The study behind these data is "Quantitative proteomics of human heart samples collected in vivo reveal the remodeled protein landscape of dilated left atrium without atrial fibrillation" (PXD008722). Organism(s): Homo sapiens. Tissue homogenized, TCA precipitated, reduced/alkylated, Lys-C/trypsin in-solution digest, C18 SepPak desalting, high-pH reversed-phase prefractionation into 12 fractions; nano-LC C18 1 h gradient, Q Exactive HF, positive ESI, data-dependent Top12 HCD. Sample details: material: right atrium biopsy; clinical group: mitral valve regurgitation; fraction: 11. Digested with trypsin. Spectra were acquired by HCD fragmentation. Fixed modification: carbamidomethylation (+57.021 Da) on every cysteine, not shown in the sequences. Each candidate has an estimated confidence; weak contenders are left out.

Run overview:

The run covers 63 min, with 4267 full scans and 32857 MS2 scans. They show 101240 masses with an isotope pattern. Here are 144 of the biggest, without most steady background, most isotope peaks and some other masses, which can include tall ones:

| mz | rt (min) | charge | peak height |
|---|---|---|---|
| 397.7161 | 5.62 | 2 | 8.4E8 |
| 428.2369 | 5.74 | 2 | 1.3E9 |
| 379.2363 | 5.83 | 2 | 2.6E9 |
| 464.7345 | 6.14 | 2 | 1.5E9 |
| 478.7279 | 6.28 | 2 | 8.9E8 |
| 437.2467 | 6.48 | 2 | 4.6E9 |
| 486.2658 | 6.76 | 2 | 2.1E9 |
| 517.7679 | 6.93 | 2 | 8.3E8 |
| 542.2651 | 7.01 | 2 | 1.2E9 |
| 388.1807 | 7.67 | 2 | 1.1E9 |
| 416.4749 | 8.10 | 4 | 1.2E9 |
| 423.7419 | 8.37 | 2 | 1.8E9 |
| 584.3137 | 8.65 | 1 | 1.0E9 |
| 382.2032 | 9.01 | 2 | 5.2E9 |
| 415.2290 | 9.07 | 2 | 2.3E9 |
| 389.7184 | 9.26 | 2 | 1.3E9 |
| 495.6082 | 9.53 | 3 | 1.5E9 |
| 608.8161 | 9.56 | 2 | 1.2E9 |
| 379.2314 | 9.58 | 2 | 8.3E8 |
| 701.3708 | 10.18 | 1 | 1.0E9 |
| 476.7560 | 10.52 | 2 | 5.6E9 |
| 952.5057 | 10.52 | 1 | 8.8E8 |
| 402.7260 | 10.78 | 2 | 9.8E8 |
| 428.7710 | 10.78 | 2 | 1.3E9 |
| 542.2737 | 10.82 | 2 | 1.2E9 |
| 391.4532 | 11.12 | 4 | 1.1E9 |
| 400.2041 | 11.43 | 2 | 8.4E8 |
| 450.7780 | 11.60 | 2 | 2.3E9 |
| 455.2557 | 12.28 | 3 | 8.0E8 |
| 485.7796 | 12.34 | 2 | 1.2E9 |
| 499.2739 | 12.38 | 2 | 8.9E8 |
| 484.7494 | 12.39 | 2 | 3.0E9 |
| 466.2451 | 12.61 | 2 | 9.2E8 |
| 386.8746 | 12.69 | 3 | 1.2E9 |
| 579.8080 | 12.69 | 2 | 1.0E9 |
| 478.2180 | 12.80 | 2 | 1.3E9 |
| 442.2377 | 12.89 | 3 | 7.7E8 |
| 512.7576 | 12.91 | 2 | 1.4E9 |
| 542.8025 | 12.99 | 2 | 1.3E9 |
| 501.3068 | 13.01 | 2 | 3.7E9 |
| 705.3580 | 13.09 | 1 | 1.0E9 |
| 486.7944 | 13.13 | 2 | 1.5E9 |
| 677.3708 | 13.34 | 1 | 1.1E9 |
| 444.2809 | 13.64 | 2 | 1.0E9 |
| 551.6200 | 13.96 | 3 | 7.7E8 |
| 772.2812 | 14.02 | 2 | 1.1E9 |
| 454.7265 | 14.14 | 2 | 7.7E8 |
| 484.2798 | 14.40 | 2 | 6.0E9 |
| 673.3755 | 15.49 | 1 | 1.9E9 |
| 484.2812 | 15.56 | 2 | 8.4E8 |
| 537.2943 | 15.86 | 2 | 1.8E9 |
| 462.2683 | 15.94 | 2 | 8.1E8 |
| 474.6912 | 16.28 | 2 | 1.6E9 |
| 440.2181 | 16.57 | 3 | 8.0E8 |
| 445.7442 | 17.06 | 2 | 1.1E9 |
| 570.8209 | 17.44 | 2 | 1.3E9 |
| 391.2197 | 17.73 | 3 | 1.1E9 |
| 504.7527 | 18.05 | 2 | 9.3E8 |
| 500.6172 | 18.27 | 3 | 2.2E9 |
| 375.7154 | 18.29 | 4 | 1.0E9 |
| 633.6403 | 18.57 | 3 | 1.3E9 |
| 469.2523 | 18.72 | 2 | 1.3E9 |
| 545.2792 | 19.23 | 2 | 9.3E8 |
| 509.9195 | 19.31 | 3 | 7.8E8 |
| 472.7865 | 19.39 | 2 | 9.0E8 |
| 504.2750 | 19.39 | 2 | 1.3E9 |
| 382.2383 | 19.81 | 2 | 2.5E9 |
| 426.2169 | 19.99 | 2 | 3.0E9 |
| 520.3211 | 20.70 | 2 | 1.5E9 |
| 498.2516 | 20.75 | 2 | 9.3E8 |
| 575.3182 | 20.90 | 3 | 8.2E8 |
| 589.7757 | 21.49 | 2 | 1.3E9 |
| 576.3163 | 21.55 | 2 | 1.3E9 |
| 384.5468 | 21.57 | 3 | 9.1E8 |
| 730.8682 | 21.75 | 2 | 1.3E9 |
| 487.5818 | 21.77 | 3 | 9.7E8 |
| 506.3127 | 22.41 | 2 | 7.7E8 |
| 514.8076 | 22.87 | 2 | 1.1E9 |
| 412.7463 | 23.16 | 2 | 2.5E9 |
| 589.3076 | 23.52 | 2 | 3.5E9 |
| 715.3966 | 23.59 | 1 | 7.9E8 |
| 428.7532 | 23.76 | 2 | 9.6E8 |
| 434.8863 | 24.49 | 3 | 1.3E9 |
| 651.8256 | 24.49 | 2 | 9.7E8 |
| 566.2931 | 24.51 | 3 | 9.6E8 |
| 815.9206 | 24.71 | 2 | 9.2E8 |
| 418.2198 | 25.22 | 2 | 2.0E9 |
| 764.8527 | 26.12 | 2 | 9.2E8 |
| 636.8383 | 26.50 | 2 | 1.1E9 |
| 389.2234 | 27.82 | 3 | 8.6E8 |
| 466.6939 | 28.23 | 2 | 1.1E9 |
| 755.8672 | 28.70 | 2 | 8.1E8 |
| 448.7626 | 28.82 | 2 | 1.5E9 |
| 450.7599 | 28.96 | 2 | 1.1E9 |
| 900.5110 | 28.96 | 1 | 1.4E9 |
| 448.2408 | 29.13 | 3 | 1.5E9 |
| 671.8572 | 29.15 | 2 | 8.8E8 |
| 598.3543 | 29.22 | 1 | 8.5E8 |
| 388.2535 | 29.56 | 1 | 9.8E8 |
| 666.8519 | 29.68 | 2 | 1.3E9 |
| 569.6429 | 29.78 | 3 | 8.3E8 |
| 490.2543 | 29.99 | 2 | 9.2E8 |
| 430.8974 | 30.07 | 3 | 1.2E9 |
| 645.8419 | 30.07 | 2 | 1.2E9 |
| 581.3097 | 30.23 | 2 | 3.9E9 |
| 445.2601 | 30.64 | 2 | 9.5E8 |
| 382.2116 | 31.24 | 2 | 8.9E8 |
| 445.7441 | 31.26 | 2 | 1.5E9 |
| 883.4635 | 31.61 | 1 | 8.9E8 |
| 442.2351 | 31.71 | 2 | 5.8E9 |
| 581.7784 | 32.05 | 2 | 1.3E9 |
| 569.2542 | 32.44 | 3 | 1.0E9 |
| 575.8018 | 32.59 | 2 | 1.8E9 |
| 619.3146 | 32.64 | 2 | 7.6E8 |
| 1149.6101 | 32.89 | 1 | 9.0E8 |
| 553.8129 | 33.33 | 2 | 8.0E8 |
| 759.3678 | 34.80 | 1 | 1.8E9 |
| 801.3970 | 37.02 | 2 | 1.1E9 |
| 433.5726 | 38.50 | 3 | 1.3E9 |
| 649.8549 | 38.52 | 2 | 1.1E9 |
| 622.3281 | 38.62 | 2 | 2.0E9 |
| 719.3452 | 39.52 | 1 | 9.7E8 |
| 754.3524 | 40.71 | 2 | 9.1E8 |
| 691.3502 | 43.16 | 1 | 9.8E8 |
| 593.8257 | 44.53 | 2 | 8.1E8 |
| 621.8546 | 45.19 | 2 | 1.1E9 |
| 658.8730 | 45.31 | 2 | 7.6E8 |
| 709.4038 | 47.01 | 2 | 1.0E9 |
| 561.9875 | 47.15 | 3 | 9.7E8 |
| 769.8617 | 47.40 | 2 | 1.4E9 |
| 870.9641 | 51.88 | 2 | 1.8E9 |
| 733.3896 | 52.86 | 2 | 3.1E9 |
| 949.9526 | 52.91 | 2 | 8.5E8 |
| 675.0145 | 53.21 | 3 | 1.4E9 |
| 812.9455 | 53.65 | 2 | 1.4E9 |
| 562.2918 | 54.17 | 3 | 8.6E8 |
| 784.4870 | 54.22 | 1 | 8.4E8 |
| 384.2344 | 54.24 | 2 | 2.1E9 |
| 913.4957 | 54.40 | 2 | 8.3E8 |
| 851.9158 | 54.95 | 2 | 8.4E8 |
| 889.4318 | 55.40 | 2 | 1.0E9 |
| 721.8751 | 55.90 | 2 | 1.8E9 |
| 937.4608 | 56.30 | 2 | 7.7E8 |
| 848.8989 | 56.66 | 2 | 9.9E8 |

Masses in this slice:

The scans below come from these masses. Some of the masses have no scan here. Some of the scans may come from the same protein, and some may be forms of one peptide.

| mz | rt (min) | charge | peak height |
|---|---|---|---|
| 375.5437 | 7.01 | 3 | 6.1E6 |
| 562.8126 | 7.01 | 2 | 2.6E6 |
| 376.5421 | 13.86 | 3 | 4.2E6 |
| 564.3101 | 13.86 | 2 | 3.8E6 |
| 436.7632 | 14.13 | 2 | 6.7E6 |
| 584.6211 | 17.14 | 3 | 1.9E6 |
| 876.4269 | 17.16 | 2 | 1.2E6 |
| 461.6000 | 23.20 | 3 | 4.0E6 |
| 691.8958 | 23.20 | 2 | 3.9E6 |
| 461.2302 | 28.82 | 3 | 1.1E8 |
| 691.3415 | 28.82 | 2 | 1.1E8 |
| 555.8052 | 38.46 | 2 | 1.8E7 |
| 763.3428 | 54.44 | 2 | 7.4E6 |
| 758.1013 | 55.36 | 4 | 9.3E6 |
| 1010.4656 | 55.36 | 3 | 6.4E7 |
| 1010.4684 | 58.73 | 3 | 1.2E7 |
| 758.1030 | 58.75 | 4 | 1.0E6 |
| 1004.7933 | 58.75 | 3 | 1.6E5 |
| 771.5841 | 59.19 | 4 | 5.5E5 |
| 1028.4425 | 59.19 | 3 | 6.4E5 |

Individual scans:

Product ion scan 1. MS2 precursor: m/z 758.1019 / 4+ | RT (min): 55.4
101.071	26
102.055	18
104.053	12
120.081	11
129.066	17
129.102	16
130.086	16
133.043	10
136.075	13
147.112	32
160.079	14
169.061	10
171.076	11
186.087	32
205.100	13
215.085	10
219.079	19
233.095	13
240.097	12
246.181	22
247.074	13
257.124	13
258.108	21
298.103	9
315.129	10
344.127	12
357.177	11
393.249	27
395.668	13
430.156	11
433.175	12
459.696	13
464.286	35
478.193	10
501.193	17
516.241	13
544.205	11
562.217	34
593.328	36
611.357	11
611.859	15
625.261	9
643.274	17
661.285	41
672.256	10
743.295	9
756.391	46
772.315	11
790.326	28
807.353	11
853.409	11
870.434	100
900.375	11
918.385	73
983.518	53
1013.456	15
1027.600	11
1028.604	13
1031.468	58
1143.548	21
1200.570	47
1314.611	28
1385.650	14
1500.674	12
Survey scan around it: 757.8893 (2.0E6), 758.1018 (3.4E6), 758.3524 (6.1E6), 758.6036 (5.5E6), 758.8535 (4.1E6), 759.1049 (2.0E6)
Peptide: MTEAEVEQLLAGQEDANGCINYEAFVK 99%
Protein: Myosin light chain 4 (MYL4, P12829)
Explained peaks:
ion	m/z
y1+	147.112
y2+	246.181
y3+	393.249
y4+	464.286
y5+	593.328
y6+	756.391
y7+	870.434
y8+	983.518
y9+	1143.548
y10+	1200.570
y11+	1314.611
y12+	1385.650
y13+	1500.674
b2+	233.095
b4+	433.175
b5+	562.217
b6+	661.285
b7+	790.326
b8+	918.385
b9+	1031.468
y1-H2O+	129.102
y1-NH3+	130.086
y7-NH3+	853.409
b2-H2O+	215.085
b3-H2O+	344.127
b5-H2O+	544.205
b6-H2O+	643.274
b7-H2O+	772.315
b8-H2O+	900.375
b9-H2O+	1013.456
a2+	205.100
internal AG	129.066
internal GQ	186.087
internal EQ-H2O	240.097
internal AGQ	257.124
internal EQ	258.108
internal GQE	315.129
internal VEQ	357.177
internal GQED	430.156
internal NYEA	478.193
immonium Q	101.071
immonium E	102.055
immonium M	104.053
immonium F	120.081
immonium C(cam)	133.043
immonium Y	136.075

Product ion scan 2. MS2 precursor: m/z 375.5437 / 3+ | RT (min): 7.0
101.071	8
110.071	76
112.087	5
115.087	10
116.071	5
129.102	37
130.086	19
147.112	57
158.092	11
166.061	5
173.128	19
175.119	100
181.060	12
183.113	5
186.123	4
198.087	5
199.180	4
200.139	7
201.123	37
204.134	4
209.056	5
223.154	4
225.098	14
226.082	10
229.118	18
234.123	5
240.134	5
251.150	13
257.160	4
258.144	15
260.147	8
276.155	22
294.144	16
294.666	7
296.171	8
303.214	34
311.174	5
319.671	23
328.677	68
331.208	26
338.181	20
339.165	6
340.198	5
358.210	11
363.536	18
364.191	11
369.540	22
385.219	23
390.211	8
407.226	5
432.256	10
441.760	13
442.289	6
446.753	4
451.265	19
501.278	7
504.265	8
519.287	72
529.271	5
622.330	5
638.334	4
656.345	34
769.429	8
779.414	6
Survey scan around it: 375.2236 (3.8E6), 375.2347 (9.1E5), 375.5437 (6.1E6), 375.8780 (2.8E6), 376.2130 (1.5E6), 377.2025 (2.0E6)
Peptide: QNLLHSEKR 99%
Protein: Protein phosphatase 1 regulatory subunit 12A (PPP1R12A, O14974)
Explained peaks:
ion	m/z
y1+	175.119
y2+	303.214
y3+	432.256
y4+	519.287
y4++	260.147
y5+	656.345
y5++	328.677
y6+	769.429
y6++	385.219
y7++	441.760
y1-NH3+	158.092
y4-H2O+	501.278
y5-H2O+	638.334
y5-H2O++	319.671
b2-H2O+	225.098
b2-NH3+	226.082
b3-H2O+	338.181
b3-NH3+	339.165
b4-H2O+	451.265
b5-H2O++	294.666
a1+	101.071
precursor-H2O+++	369.540
internal LH-CO	223.154
internal EK-H2O	240.134
internal LH	251.150
internal EK	258.144
immonium H	110.071
immonium R-NH3	112.087

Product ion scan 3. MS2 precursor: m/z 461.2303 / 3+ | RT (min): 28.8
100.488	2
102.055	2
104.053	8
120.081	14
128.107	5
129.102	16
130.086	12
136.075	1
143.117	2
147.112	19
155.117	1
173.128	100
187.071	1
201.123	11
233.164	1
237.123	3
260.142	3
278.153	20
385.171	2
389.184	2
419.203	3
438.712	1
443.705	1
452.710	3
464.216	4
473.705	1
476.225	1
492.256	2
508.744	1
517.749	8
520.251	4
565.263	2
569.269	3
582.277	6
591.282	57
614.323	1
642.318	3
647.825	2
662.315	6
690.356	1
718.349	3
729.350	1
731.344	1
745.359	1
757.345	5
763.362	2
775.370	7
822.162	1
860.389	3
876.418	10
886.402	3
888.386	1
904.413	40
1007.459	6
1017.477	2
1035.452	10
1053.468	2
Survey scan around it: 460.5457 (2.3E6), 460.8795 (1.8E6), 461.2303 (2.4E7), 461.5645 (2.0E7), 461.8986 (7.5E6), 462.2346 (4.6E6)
Peptide: SLFDRTPTGEMK 99%
Protein: Myosin light chain 4 (MYL4, P12829)
Explained peaks:
ion	m/z
y1+	147.112
y2+	278.153
y4+	464.216
y5+	565.263
y6+	662.315
y7+	763.362
y9++	517.749
y10++	591.282
y11++	647.825
b2+	201.123
y1-H2O+	129.102
y1-NH3+	130.086
y2-H2O+	260.142
y3-H2O+	389.184
y7-H2O+	745.359
y9-H2O++	508.744
y10-H2O++	582.277
a2+	173.128
internal GE	187.071
internal PTGE	385.171
internal FDR	419.203
internal FDRT	520.251
immonium E	102.055
immonium M	104.053
immonium F	120.081

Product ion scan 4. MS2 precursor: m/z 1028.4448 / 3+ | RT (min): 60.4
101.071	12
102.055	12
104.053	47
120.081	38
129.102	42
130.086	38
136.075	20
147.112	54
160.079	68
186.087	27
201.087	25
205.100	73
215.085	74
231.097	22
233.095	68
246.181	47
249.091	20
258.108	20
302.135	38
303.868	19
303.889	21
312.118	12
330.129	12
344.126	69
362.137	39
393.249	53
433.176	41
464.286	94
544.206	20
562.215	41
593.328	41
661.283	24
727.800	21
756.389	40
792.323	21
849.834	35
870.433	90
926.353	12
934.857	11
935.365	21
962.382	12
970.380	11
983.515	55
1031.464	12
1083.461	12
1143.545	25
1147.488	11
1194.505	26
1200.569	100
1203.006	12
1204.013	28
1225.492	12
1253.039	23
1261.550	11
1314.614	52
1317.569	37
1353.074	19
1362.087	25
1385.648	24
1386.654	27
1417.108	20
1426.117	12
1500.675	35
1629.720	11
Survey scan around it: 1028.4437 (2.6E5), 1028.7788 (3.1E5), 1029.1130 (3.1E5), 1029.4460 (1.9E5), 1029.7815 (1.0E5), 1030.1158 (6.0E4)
Relative to scan 1, the neutral mass is about 53.93 Da heavier. Recurring here: that scan's y6+, y7+, y8+, y9+, y10+, y11+, y12+ and y13+.
Peptide: M[Oxidation]TEAEVEQLLAGQEDANGCINYEAFVK + a calcium ion in place of two protons (+37.947 Da) (site open) 90%
Protein: Myosin light chain 4 (MYL4, P12829)
Explained peaks:
ion	m/z
y1+	147.112
y2+	246.181
y3+	393.249
y4+	464.286
y5+	593.328
y6+	756.389
y7+	870.433
y8+	983.515
y9+	1143.545
y10+	1200.569
y11+	1314.614
y12+	1385.648
y13+	1500.675
y14+	1629.720
b2+	249.091
y1-H2O+	129.102
y1-NH3+	130.086
internal GQ	186.087
internal EA	201.087
internal TE	231.097
internal QE	258.108
internal TEA	302.135
internal EAE-H2O	312.118
internal EAE	330.129
immonium Q	101.071
immonium E	102.055
immonium M	104.053
immonium F	120.081
immonium Y	136.075
y12+ iso1	1386.654

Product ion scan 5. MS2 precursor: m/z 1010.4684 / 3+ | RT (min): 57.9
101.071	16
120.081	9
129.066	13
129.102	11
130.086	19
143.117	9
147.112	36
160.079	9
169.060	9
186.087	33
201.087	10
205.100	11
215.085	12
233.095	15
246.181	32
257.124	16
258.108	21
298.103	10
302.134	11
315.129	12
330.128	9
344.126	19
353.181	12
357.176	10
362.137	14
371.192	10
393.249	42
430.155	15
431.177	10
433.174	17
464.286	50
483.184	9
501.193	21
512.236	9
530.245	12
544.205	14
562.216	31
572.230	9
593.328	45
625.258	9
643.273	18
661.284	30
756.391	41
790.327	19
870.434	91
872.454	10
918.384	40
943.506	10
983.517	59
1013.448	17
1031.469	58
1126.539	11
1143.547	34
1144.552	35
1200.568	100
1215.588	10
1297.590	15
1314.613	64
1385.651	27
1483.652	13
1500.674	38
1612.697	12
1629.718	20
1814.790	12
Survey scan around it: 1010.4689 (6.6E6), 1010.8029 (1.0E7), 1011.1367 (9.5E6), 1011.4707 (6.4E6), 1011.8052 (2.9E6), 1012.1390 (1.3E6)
The same neutral mass as scan 1, in a different charge state, but 3 min later. The peaks in common include that scan's y6+, y7+, y8+, y9+, y10+, y11+, y12+ and y13+.
Peptide: MTEAEVEQLLAGQEDANGCINYEAFVK 99%
Protein: Myosin light chain 4 (MYL4, P12829)
Explained peaks:
ion	m/z
y1+	147.112
y2+	246.181
y3+	393.249
y4+	464.286
y5+	593.328
y6+	756.391
y7+	870.434
y8+	983.517
y9+	1143.547
y10+	1200.568
y11+	1314.613
y12+	1385.651
y13+	1500.674
y14+	1629.718
y16+	1814.790
b2+	233.095
b3+	362.137
b4+	433.174
b5+	562.216
b6+	661.284
b7+	790.327
b8+	918.384
b9+	1031.469
b10+	1144.552
b11+	1215.588
y1-H2O+	129.102
y1-NH3+	130.086
y11-NH3+	1297.590
y13-NH3+	1483.652
y14-NH3+	1612.697
b2-H2O+	215.085
b3-H2O+	344.126
b5-H2O+	544.205
b6-H2O+	643.273
b10-H2O+	1126.539
a2+	205.100
internal AG	129.066
internal GQ	186.087
internal EA	201.087
internal AGQ	257.124
internal EQ	258.108
internal TEA	302.134
internal GQE	315.129
internal EAE	330.128
internal EQL-H2O	353.181
internal VEQ	357.176
internal EQL	371.192
internal GQED	430.155
internal TEAE	431.177
immonium Q	101.071
immonium F	120.081

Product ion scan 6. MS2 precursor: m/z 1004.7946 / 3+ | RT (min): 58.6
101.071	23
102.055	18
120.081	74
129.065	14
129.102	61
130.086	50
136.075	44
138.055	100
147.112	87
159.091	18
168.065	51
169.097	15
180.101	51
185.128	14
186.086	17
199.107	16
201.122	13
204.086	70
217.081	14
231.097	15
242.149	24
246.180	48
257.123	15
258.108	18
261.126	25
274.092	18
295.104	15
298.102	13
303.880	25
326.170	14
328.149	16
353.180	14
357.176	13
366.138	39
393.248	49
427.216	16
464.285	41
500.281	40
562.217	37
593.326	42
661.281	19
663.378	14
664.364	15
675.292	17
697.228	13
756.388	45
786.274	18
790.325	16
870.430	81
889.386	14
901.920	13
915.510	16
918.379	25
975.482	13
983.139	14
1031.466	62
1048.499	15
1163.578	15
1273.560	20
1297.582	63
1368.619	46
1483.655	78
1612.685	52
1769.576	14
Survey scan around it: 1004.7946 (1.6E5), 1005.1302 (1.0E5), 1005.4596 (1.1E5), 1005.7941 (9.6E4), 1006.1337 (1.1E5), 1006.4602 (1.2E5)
Compared with scan 1, this peptide measures about 17.02 Da lighter. The peaks in common include scan 1's b9+, y1+, y2+, y3+, y4+, y5+, y6+ and y7+. Shifted by that mass: scan 1's y11+ to 1297.582, y12+ to 1368.619, y13+ to 1483.655.
Peptide: MTEAEVEQLLAGQEDAN[Ammonia-loss]GCINYEAFVK 70%
Protein: Myosin light chain 4 (MYL4, P12829), if the peptide is right
Explained peaks:
ion	m/z
y1+	147.112
y2+	246.180
y3+	393.248
y4+	464.285
y5+	593.326
y6+	756.388
y7+	870.430
y11+	1297.582
y12+	1368.619
y13+	1483.655
y14+	1612.685
b5+	562.217
b6+	661.281
b7+	790.325
b8+	918.379
b9+	1031.466
y1-H2O+	129.102
y1-NH3+	130.086
internal AG	129.065
internal LA	185.128
internal GQ	186.086
internal TE	231.097
internal QL	242.149
internal AGQ	257.123
internal EQ	258.108
internal VEQ	357.176
immonium Q	101.071
immonium E	102.055
immonium F	120.081
immonium Y	136.075

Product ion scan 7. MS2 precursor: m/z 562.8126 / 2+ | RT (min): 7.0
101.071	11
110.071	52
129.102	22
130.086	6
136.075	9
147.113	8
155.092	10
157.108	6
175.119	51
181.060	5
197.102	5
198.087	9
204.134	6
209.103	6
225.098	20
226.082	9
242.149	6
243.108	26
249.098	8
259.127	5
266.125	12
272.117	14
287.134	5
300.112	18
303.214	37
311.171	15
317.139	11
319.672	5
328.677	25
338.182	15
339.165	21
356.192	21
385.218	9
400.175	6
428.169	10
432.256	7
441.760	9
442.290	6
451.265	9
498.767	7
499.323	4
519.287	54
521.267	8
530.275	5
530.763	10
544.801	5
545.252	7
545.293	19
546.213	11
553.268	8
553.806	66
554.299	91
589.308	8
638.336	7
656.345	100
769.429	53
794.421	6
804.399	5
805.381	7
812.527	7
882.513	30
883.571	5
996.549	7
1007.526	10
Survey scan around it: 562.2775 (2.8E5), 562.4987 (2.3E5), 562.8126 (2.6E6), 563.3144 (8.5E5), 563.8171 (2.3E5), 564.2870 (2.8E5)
The same neutral mass as scan 2, at another charge and at about the same time. Shared peaks include that scan's y2+, y3+, y4+, y5+, y5++, y6+, y6++ and y7++.
Peptide: QNLLHSEKR 99%
Protein: Protein phosphatase 1 regulatory subunit 12A (PPP1R12A, O14974)
Explained peaks:
ion	m/z
y1+	175.119
y2+	303.214
y3+	432.256
y4+	519.287
y5+	656.345
y5++	328.677
y6+	769.429
y6++	385.218
y7+	882.513
y7++	441.760
y8+	996.549
b2+	243.108
b3+	356.192
y1-H2O+	157.108
y5-H2O+	638.336
y5-H2O++	319.672
b2-H2O+	225.098
b2-NH3+	226.082
b3-H2O+	338.182
b3-NH3+	339.165
b4-H2O+	451.265
b5-NH3+	589.308
b7-H2O+	804.399
b7-NH3+	805.381
a1+	101.071
precursor-H2O++	553.806
precursor-NH3++	554.299
immonium H	110.071

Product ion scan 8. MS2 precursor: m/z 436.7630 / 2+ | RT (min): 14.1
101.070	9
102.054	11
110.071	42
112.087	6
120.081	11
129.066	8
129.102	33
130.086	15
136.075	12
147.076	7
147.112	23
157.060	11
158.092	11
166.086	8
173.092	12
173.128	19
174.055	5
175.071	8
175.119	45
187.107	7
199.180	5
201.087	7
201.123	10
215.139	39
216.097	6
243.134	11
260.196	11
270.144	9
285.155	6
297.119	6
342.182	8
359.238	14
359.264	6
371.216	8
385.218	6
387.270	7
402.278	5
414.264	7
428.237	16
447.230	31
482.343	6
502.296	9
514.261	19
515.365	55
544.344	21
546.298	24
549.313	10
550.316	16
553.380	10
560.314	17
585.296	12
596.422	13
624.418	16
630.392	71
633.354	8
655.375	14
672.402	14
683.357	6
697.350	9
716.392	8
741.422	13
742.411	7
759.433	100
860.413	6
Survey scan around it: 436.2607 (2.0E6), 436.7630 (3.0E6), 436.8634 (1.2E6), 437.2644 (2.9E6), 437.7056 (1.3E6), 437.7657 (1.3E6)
Peptide: LEDLRVK 98%
Protein: Selenoprotein P (SELENOP, P49908)
Explained peaks:
ion	m/z
y1+	147.112
y3+	402.278
y4+	515.365
y5+	630.392
y6+	759.433
b2+	243.134
y1-H2O+	129.102
y1-NH3+	130.086
y6-H2O+	741.422
y6-NH3+	742.411
y6-H2O++	371.216
a2+	215.139
internal DLR	385.218
internal EDLR	514.261
immonium E	102.054
immonium R-NH3	112.087
Probable second peptide in the scan: RVLIAAHGNSLR/3 at m/z 436.26, with y1+ 175.119, b4+ 482.343, y5+ 546.298, b5+ 553.380, b6+ 624.418, y6+ 683.357

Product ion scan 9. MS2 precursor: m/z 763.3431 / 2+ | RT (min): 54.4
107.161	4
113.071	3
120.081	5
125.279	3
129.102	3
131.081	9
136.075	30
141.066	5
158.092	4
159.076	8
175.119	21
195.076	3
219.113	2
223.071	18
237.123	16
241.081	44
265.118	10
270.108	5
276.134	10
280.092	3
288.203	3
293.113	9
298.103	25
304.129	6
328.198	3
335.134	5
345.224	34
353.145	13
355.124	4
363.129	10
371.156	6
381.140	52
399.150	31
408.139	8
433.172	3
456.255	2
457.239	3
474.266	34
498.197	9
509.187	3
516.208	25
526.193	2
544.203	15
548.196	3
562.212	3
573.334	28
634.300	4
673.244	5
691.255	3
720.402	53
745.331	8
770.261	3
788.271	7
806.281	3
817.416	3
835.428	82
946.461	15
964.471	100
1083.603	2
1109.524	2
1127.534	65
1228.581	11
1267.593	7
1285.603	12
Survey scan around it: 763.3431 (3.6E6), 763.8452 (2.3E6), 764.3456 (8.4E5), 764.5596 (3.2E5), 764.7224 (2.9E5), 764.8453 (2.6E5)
Peptide: EQ[Ammonia-loss]GTYEDFVEGLR 75%
Protein: Myosin light chain 4 (MYL4, P12829), if the peptide is right
Explained peaks:
ion	m/z
y1+	175.119
y2+	288.203
y3+	345.224
y4+	474.266
y5+	573.334
y6+	720.402
y7+	835.428
y8+	964.471
y9+	1127.534
y10+	1228.581
y11+	1285.603
b2+	241.081
b3+	298.103
b4+	399.150
b5+	562.212
b6+	691.255
b7+	806.281
y1-NH3+	158.092
y3-NH3+	328.198
y4-H2O+	456.255
y4-NH3+	457.239
y7-H2O+	817.416
y8-H2O+	946.461
y9-H2O+	1109.524
y11-H2O+	1267.593
y11-H2O++	634.300
b2-H2O+	223.071
b3-H2O+	280.092
b4-H2O+	381.140
b5-H2O+	544.203
b6-H2O+	673.244
b7-H2O+	788.271
a3+	270.108
a4+	371.156
internal GT-CO	131.081
internal GT-H2O	141.066
internal GT	159.076
internal TY-CO	237.123
internal TY	265.118
internal YE	293.113
internal YED	408.139
internal Q[Ammonia-loss]GTY	433.172
internal TYED	509.187
immonium F	120.081
immonium Y	136.075

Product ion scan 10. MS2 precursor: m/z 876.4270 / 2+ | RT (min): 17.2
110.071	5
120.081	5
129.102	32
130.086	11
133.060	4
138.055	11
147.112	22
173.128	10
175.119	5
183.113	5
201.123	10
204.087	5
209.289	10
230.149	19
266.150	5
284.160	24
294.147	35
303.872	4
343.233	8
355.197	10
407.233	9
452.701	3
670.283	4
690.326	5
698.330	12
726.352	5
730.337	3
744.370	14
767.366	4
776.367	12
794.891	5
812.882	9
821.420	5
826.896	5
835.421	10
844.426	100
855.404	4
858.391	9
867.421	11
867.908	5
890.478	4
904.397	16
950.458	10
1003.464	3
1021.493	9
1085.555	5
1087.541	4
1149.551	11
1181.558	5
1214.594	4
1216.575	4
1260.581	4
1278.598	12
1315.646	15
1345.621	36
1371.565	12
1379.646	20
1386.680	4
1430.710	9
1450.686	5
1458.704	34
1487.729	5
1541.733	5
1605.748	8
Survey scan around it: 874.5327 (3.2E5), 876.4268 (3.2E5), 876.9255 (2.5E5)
Peptide: VTTATEQAEREEIM[Oxidation]K 99%
Protein: Protein numb homolog (NUMB, P49757)
Explained peaks:
ion	m/z
y1+	147.112
y2+	294.147
y3+	407.233
y6+	821.420
y7+	950.458
y8+	1021.493
y9+	1149.551
y10+	1278.598
y11+	1379.646
y11++	690.326
y12+	1450.686
y13++	776.367
y14++	826.896
b2+	201.123
b10+	1087.541
b11+	1216.575
b12+	1345.621
b13+	1458.704
b14+	1605.748
y1-H2O+	129.102
y1-NH3+	130.086
y2-CH4SO+	230.149
y3-CH4SO+	343.233
y9-CH4SO+	1085.555
y10-CH4SO+	1214.594
y10-H2O+	1260.581
y11-CH4SO+	1315.646
y12-CH4SO+	1386.680
y13-CH4SO+	1487.729
y13-CH4SO++	744.370
y13-H2O++	767.366
y14-CH4SO++	794.891
b2-H2O+	183.113
b3-H2O+	284.160
b4-H2O+	355.197
b14-CH4SO+	1541.733
a2+	173.128
a13+	1430.710
precursor-CH4SO++	844.426
precursor-H2O++	867.421
precursor-NH3++	867.908

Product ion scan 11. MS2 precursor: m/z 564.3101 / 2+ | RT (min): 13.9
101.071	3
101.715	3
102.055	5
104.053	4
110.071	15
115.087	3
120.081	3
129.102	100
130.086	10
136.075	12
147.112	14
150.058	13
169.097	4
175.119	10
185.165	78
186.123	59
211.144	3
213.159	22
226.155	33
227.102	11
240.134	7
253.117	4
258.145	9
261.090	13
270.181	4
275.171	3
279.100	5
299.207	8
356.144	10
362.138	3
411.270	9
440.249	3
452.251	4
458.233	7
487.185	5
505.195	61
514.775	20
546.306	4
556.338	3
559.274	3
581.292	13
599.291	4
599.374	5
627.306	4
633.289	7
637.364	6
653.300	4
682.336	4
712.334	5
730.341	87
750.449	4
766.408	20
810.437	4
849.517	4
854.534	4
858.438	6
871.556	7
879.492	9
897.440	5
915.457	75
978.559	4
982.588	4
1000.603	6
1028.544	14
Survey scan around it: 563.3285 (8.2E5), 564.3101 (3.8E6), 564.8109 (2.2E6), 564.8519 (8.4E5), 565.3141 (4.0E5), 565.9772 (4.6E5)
Peptide: VLGKPKPEEM 99%
Protein: Myosin light chain 4 (MYL4, P12829)
Explained peaks:
ion	m/z
y1+	150.058
y2+	279.100
y4+	505.195
y5+	633.289
y6+	730.341
y7+	858.438
y8+	915.457
y8++	458.233
y9+	1028.544
y9++	514.775
b2+	213.159
b3+	270.181
b8+	849.517
b9+	978.559
y2-H2O+	261.090
y4-H2O+	487.185
y6-H2O+	712.334
y8-H2O+	897.440
a2+	185.165
internal GK	186.123
internal KP	226.155
internal PE	227.102
internal LGK	299.207
internal PEE	356.144
internal GKPK	411.270
internal PKPE	452.251
internal PKPEE	581.292
immonium E	102.055
immonium M	104.053

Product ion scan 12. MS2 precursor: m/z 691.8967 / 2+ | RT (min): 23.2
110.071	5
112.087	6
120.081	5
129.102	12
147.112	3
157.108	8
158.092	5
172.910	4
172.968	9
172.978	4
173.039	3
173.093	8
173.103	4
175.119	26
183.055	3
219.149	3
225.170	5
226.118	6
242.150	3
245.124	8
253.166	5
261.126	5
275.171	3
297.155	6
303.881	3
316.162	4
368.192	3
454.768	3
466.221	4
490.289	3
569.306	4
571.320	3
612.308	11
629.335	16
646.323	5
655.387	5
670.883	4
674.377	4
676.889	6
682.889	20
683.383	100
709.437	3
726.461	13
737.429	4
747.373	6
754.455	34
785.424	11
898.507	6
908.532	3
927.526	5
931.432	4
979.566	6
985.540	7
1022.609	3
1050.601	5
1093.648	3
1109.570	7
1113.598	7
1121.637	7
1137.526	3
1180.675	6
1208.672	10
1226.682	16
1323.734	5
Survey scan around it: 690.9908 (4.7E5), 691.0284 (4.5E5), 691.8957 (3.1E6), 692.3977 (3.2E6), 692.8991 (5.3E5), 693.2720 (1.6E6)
Peptide: RLQSLGVPGAAASR 99%
Protein: Magnesium-dependent phosphatase 1 (MDP1, Q86V88)
Explained peaks:
ion	m/z
y1+	175.119
y7+	629.335
y9+	785.424
y10+	898.507
y11+	985.540
y12+	1113.598
y13+	1226.682
b6+	655.387
b7+	754.455
b9+	908.532
b9++	454.768
b10+	979.566
b10++	490.289
b11+	1050.601
b12+	1121.637
b13+	1208.672
y1-H2O+	157.108
y1-NH3+	158.092
y2-NH3+	245.124
y3-NH3+	316.162
y7-NH3+	612.308
b2-NH3+	253.166
b7-NH3+	737.429
a7+	726.461
a11+	1022.609
a12+	1093.648
a13+	1180.675
precursor-H2O++	682.889
precursor-NH3++	683.383
internal PGA	226.118
internal LQ	242.150
internal PGAA	297.155
internal PGAAA	368.192
immonium R-NH3	112.087

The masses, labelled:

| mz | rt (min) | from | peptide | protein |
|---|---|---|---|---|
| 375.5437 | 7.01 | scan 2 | QNLLHSEKR | PPP1R12A |
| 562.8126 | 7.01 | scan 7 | QNLLHSEKR | PPP1R12A |
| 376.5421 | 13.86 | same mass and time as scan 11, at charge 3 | VLGKPKPEEM | MYL4 |
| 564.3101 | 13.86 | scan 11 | VLGKPKPEEM | MYL4 |
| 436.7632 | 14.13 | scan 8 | LEDLRVK | SELENOP |
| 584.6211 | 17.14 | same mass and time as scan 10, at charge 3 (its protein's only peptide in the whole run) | VTTATEQAEREEIM[Oxidation]K | NUMB (rests on one peptide) |
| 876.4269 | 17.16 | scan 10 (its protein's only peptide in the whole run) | VTTATEQAEREEIM[Oxidation]K | NUMB (rests on one peptide) |
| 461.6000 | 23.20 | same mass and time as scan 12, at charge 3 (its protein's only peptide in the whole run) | RLQSLGVPGAAASR | MDP1 (rests on one peptide) |
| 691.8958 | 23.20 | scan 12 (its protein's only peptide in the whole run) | RLQSLGVPGAAASR | MDP1 (rests on one peptide) |
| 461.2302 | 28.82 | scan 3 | SLFDRTPTGEMK | MYL4 |
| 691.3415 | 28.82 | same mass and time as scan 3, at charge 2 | SLFDRTPTGEMK | MYL4 |
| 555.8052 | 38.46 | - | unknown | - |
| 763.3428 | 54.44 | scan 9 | EQ[Ammonia-loss]GTYEDFVEGLR (uncertain) | MYL4, if the peptide is right |
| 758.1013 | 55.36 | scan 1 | MTEAEVEQLLAGQEDANGCINYEAFVK | MYL4 |
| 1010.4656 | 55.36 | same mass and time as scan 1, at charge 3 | MTEAEVEQLLAGQEDANGCINYEAFVK | MYL4 |
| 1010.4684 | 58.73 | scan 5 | MTEAEVEQLLAGQEDANGCINYEAFVK | MYL4 |
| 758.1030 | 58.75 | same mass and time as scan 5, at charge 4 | MTEAEVEQLLAGQEDANGCINYEAFVK | MYL4 |
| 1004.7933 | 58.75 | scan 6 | MTEAEVEQLLAGQEDAN[Ammonia-loss]GCINYEAFVK (uncertain) | MYL4, if the peptide is right |
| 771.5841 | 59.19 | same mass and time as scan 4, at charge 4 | M[Oxidation]TEAEVEQLLAGQEDANGCINYEAFVK plus a calcium ion in place of two protons (+37.947 Da), site not determined | MYL4 |
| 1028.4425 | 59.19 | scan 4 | M[Oxidation]TEAEVEQLLAGQEDANGCINYEAFVK with a calcium ion in place of two protons (+37.947 Da); the site is not settled | MYL4 |

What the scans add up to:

- Scans 1, 3, 4, 5 and 11: 3 peptides of Myosin light chain 4 (MYL4, P12829). These scans cover residues 61-72, 97-106 and 166-192 of its 197 residues. Scans 6 and 9 may belong here too.